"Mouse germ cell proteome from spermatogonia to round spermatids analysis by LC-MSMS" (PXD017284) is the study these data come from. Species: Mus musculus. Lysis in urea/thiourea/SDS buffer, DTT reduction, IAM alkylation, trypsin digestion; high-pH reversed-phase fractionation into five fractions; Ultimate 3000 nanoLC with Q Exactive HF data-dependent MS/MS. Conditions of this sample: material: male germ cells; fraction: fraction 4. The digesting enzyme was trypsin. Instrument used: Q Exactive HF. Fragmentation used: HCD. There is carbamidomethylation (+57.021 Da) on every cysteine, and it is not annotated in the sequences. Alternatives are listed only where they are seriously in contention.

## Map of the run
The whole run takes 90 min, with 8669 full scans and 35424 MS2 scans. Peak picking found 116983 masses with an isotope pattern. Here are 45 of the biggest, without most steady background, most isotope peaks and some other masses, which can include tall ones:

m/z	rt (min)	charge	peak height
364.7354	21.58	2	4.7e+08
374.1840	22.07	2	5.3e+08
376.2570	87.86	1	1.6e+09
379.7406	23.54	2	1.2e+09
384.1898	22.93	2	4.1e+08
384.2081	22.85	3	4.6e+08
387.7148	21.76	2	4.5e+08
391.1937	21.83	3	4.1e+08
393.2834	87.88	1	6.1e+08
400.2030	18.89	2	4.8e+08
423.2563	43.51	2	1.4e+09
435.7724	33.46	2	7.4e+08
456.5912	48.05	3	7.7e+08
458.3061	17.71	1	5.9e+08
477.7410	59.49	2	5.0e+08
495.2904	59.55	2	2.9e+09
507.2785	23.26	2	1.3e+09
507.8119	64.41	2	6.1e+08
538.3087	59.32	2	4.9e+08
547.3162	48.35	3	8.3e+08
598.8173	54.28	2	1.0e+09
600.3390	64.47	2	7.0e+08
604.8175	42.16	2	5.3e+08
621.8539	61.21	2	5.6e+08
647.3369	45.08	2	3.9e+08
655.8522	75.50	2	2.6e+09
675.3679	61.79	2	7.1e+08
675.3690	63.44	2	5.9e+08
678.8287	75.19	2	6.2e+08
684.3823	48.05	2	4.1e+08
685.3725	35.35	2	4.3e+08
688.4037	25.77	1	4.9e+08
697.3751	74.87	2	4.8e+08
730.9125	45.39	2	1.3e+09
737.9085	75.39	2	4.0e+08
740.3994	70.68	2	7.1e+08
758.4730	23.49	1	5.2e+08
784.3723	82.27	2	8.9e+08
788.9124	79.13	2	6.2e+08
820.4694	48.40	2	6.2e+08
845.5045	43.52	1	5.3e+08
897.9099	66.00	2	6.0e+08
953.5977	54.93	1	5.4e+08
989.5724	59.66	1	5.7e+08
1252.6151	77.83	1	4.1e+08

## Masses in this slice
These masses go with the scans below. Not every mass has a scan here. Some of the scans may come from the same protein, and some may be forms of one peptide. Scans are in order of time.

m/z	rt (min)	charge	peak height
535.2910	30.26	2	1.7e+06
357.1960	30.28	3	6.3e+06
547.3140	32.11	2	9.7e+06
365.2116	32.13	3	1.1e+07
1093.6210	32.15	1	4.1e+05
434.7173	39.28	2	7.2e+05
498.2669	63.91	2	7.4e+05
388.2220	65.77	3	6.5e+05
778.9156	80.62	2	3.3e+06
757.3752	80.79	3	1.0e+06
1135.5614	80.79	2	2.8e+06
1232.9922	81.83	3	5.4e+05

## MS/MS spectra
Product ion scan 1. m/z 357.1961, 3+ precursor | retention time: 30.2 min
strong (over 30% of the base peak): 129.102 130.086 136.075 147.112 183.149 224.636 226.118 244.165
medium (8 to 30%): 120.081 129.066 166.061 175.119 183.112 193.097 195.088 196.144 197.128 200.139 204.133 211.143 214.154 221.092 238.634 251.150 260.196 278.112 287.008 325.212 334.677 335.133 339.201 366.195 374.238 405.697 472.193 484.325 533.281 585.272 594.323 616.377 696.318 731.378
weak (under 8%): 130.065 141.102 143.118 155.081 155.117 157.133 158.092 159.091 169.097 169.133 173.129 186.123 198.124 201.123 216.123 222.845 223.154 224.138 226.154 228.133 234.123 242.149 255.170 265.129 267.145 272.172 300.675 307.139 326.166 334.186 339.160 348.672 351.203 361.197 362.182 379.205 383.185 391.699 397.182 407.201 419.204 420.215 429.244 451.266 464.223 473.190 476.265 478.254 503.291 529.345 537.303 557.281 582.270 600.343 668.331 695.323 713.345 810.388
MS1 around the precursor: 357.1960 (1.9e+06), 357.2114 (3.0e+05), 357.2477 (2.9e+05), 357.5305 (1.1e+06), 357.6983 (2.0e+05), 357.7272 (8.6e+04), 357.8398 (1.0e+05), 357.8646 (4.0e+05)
Top hit: PQIHGYNIK (99%)
Interpreted peaks: y1-H2O = 129.10; y1-NH3 = 130.09; immonium Y = 136.08; y1 = 147.11; a2 = 198.12; b2 = 226.12; b4++ = 238.63; y2 = 260.20; b5++ = 267.15; int GYN = 335.13; b3 = 339.20; b6++ = 348.67; y6++ = 366.20; y3 = 374.24; int QIH = 379.21; b7-NH3++ = 397.18; b7++ = 405.70; int HGYN = 472.19; b4 = 476.27; y8-NH3++ = 478.25; b5 = 533.28; y4 = 537.30; y5 = 594.32; y6 = 731.38; b7 = 810.39

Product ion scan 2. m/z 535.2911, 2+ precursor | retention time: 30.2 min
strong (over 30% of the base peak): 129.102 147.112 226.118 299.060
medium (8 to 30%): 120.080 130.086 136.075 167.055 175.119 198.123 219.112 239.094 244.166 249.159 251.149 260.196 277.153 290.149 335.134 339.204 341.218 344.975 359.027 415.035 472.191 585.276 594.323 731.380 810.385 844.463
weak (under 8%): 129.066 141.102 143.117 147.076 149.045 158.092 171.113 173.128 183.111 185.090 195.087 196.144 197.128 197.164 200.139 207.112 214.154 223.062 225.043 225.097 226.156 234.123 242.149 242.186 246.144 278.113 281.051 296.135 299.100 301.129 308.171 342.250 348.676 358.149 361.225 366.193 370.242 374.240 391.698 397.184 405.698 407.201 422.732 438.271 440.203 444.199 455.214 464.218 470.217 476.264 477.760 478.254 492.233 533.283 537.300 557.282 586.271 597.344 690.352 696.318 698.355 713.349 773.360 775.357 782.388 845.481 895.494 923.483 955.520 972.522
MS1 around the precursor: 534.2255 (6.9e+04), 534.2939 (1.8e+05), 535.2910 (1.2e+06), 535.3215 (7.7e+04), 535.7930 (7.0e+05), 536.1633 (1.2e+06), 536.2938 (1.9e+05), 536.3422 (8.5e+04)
Same neutral mass as scan 1, in a different charge state and at about the same time. The peaks in common include that scan's b7++, y1, y2, y3, y4, y5, y6 and y6++.
Top hit: PQIHGYNIK (99%)
Interpreted peaks: y1-H2O = 129.10; y1-NH3 = 130.09; immonium Y = 136.08; y1 = 147.11; a2 = 198.12; b2 = 226.12; y2-H2O = 242.19; y2 = 260.20; int IHG = 308.17; int GYN = 335.13; b3 = 339.20; b6++ = 348.68; int HGY = 358.15; y6++ = 366.19; y3 = 374.24; b7-NH3++ = 397.18; b7++ = 405.70; y7++ = 422.73; int HGYN = 472.19; b4 = 476.26; y8-NH3++ = 478.25; b5 = 533.28; y4 = 537.30; y5 = 594.32; y6 = 731.38; a7 = 782.39; b7 = 810.39; y7 = 844.46; b8 = 923.48; y8 = 972.52

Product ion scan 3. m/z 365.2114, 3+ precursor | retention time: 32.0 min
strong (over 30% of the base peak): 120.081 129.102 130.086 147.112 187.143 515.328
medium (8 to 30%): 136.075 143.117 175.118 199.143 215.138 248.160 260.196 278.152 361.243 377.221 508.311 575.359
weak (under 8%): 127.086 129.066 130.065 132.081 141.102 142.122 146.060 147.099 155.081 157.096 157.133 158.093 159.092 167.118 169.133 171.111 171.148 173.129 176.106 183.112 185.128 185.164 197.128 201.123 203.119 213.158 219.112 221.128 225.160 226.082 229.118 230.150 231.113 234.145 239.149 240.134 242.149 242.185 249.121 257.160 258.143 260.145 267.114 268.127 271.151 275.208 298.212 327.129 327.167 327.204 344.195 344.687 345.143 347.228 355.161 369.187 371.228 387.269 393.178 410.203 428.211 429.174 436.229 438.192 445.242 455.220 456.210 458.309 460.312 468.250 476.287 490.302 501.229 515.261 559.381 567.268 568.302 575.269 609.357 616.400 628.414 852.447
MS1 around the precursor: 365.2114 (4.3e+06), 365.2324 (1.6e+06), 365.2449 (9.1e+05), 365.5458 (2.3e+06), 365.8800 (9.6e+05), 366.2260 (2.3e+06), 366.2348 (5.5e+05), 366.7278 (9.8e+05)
Top hit: LKENTFTIK (99%)
Interpreted peaks: immonium F = 120.08; y1-H2O = 129.10; y1-NH3 = 130.09; y1 = 147.11; b2-NH3 = 225.16; b2 = 242.19; y2 = 260.20; y3 = 361.24; b3 = 371.23; y4-H2O = 490.30; y4 = 508.31; b5-H2O = 568.30; y5 = 609.36; y7 = 852.45

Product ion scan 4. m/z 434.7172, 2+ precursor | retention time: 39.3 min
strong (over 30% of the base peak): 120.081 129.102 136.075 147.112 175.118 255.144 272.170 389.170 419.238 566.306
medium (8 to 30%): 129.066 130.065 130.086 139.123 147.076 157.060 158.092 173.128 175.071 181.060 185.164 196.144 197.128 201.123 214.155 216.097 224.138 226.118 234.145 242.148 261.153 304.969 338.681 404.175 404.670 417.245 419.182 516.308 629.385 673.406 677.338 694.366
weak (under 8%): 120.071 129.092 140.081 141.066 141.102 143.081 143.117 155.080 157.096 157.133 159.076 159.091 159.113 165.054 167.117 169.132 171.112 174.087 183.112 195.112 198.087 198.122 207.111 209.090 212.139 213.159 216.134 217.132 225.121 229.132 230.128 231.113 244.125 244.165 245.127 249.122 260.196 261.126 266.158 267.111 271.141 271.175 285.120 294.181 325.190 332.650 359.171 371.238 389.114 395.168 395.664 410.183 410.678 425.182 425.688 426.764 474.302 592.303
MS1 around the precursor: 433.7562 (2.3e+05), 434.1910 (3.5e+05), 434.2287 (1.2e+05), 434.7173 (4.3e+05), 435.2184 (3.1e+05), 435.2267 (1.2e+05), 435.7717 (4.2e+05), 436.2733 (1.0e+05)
Top hit: SSQFFPR (98%)
Interpreted peaks: immonium F = 120.08; a2 = 147.08; b2-H2O = 157.06; y1-NH3 = 158.09; b2 = 175.07; y1 = 175.12; y2-NH3 = 255.14; y2 = 272.17; b3-H2O = 285.12; y3 = 419.24; y4 = 566.31; y5-NH3 = 677.34; y5 = 694.37

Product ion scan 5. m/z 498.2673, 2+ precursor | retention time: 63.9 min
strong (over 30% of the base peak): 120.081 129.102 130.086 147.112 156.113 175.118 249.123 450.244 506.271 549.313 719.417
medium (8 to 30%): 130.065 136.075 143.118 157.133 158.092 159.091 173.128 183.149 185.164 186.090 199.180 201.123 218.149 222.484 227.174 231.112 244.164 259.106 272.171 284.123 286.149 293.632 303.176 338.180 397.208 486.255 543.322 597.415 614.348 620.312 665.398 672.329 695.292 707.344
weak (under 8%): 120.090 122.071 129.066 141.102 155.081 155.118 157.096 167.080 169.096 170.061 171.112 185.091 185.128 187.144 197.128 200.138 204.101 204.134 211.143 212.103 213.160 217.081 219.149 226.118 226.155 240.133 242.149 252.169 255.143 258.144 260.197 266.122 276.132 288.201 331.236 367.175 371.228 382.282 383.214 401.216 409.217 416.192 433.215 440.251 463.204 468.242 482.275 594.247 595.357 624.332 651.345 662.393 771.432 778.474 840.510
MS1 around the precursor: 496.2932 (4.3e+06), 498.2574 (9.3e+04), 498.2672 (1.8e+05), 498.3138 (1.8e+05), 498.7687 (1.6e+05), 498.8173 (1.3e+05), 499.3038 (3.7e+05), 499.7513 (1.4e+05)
Top hit: EFGLVFQR (99%)
Interpreted peaks: immonium F = 120.08; y1-NH3 = 158.09; y1 = 175.12; a2 = 249.12; b2-H2O = 259.11; y2-NH3 = 286.15; y2 = 303.18; y3-NH3 = 433.22; y3 = 450.24; y4 = 549.31; y5 = 662.39; y6 = 719.42

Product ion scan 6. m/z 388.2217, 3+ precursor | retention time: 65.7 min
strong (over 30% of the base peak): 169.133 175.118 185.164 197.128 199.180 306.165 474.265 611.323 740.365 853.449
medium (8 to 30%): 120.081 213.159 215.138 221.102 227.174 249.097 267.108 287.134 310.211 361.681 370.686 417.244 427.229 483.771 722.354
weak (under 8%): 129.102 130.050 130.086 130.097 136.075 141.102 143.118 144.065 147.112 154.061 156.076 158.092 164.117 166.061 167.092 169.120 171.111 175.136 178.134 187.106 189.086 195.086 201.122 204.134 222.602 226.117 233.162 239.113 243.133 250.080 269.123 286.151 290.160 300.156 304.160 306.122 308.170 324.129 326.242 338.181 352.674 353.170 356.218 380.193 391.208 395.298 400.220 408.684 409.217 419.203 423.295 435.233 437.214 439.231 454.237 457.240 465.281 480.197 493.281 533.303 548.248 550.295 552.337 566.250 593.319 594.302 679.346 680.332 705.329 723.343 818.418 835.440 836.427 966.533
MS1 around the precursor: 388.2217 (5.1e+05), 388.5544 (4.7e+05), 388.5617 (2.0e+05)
Top hit: VPLDMSLFLK (70%)
Interpreted peaks: immonium F = 120.08; y1-H2O = 129.10; y1-NH3 = 130.09; y1 = 147.11; a2 = 169.13; b2 = 197.13; y3++ = 204.13; b3 = 310.21; y7++ = 427.23; y8++ = 483.77; y7-H2O = 835.44; y7-NH3 = 836.43; y7 = 853.45; y8 = 966.53

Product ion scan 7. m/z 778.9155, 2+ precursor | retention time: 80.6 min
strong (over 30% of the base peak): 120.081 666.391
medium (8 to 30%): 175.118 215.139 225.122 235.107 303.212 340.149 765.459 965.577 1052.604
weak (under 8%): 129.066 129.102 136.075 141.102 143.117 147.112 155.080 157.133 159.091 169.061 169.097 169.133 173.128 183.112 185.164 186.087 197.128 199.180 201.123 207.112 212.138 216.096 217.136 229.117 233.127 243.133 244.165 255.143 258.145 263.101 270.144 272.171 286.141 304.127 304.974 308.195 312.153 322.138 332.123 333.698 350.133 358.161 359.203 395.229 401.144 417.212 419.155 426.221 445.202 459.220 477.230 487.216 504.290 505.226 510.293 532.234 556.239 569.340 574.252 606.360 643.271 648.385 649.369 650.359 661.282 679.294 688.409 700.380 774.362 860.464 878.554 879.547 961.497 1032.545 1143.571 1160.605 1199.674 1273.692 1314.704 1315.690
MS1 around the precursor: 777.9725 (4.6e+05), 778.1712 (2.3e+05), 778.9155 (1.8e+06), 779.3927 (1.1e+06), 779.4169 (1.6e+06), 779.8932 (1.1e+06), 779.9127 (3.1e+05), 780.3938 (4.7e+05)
Top hit: ELDFSSLVPPLSPR (99%)
Interpreted peaks: immonium F = 120.08; int VP-CO = 169.13; int SL-CO = 173.13; y1 = 175.12; int SL-H2O = 183.11; int VP = 197.13; int SL = 201.12; int FS-CO = 207.11; a2 = 215.14; b2-H2O = 225.12; int LD = 229.12; int FS = 235.11; b2 = 243.13; y2-NH3 = 255.14; int DF = 263.10; y2 = 272.17; int FSS-H2O = 304.13; int PPL = 308.20; int FSS = 322.14; int DFS-H2O = 332.12; b3-H2O = 340.15; int DFS = 350.13; b3 = 358.16; y3 = 359.20; int PPLS = 395.23; a4 = 477.23; b4-H2O = 487.22; b4 = 505.23; y5 = 569.34; b5-H2O = 574.25; y6-H2O = 648.39; y6-NH3 = 649.37; b6-H2O = 661.28; y6 = 666.39; b6 = 679.29; y7 = 765.46; b7-H2O = 774.36; y8 = 878.55; y9 = 965.58; y10 = 1052.60; y11 = 1199.67; y12 = 1314.70

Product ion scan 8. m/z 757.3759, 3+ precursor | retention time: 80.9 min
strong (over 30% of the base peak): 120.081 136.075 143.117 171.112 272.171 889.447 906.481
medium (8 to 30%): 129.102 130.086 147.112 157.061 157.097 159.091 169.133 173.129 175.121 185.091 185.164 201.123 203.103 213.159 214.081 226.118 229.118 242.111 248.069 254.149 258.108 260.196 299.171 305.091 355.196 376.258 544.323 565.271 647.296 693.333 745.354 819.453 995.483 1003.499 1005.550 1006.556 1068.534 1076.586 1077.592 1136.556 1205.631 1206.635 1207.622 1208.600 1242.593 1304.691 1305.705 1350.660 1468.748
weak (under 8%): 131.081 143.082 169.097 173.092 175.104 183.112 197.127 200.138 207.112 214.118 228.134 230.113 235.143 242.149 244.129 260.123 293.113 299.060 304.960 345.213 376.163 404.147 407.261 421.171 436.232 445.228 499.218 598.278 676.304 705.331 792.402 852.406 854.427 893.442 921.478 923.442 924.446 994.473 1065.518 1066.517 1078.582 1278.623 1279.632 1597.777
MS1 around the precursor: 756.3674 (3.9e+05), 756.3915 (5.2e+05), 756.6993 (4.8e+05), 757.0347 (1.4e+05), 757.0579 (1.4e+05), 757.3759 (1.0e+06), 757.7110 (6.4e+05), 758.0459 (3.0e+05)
Top hit: IVFPSANEVFYNPVQEFNR (99%)
Interpreted peaks: immonium F = 120.08; immonium Y = 136.08; y1 = 175.12; a2 = 185.16; b2 = 213.16; y3 = 436.23; y7++ = 445.23; int PSANE = 499.22; b5 = 544.32; y4 = 565.27; y5-NH3 = 676.30; y5 = 693.33; y6 = 792.40; y7 = 889.45; y8 = 1003.50

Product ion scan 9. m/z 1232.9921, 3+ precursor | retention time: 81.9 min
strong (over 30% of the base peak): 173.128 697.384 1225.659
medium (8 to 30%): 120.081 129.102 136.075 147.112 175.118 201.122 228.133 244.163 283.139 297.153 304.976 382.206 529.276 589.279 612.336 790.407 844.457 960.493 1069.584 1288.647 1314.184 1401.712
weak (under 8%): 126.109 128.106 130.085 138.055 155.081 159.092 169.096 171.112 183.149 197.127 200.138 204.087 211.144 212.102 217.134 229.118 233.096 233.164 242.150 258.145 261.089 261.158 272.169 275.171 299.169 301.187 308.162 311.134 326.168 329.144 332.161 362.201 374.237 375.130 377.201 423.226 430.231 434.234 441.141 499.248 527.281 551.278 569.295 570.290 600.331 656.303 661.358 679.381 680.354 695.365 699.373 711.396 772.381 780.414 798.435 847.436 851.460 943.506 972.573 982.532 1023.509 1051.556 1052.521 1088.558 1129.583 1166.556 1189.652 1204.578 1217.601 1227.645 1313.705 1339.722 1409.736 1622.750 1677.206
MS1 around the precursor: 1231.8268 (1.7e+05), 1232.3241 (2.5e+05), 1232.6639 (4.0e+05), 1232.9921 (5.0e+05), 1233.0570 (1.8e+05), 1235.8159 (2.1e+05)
Top hit: ALEGAGLVSALSPPAPAQVEGIQEALPGQVFPPEVQK with an M+2 precursor (85%)
Interpreted peaks: immonium F = 120.08; y1-H2O = 129.10; y1-NH3 = 130.09; y1 = 147.11; int AGL = 242.15; y2-NH3 = 258.15; y2 = 275.17; int PGQ = 283.14; int PAQ = 297.15; int AQV = 299.17; int QEA-H2O = 311.13; int PEV = 326.17; int QEA = 329.14; y3 = 374.24; int PGQV = 382.21; b6 = 499.25; y9-H2O++ = 527.28; int PGQVF = 529.28; int PPEVQ = 551.28; y5 = 600.33; b7 = 612.34; y12-NH3++ = 661.36; y6-H2O = 679.38; y6-NH3 = 680.35; y6 = 697.38; b8 = 711.40; b9-H2O = 780.41; b9 = 798.44; y7 = 844.46; b10-H2O = 851.46; b12 = 1069.58; y20-NH3++ = 1088.56; y11 = 1225.66; y25++ = 1313.71

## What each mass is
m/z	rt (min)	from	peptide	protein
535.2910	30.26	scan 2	PQIHGYNIK	Elp2
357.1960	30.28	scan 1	PQIHGYNIK	Elp2
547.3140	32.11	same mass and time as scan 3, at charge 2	LKENTFTIK	Elp2
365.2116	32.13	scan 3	LKENTFTIK	Elp2
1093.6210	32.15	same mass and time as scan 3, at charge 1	LKENTFTIK	Elp2
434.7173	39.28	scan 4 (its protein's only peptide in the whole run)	SSQFFPR	Fchsd2 (rests on one peptide)
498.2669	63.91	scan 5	EFGLVFQR	Gtf2h4
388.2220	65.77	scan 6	VPLDMSLFLK (uncertain)	Myo5a, if the peptide is right
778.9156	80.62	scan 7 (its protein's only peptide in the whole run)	ELDFSSLVPPLSPR	Rec8 (rests on one peptide)
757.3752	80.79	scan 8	IVFPSANEVFYNPVQEFNR	Trmt1
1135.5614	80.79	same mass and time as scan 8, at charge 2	IVFPSANEVFYNPVQEFNR	Trmt1
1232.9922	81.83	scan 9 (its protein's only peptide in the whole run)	ALEGAGLVSALSPPAPAQVEGIQEALPGQVFPPEVQK with an M+2 precursor	Rec8 (rests on one peptide)

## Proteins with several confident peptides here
- Scans 1, 2 and 3: 2 peptides of Elongator complex protein 2 (Elp2, Q91WG4). These scans cover residues 254-262 and 436-444 of its 831 residues.
- Scans 7 and 9: 2 peptides of Meiotic recombination protein REC8 homolog (Rec8, Q8C5S7). These scans cover residues 263-299 and 539-552 of its 591 residues.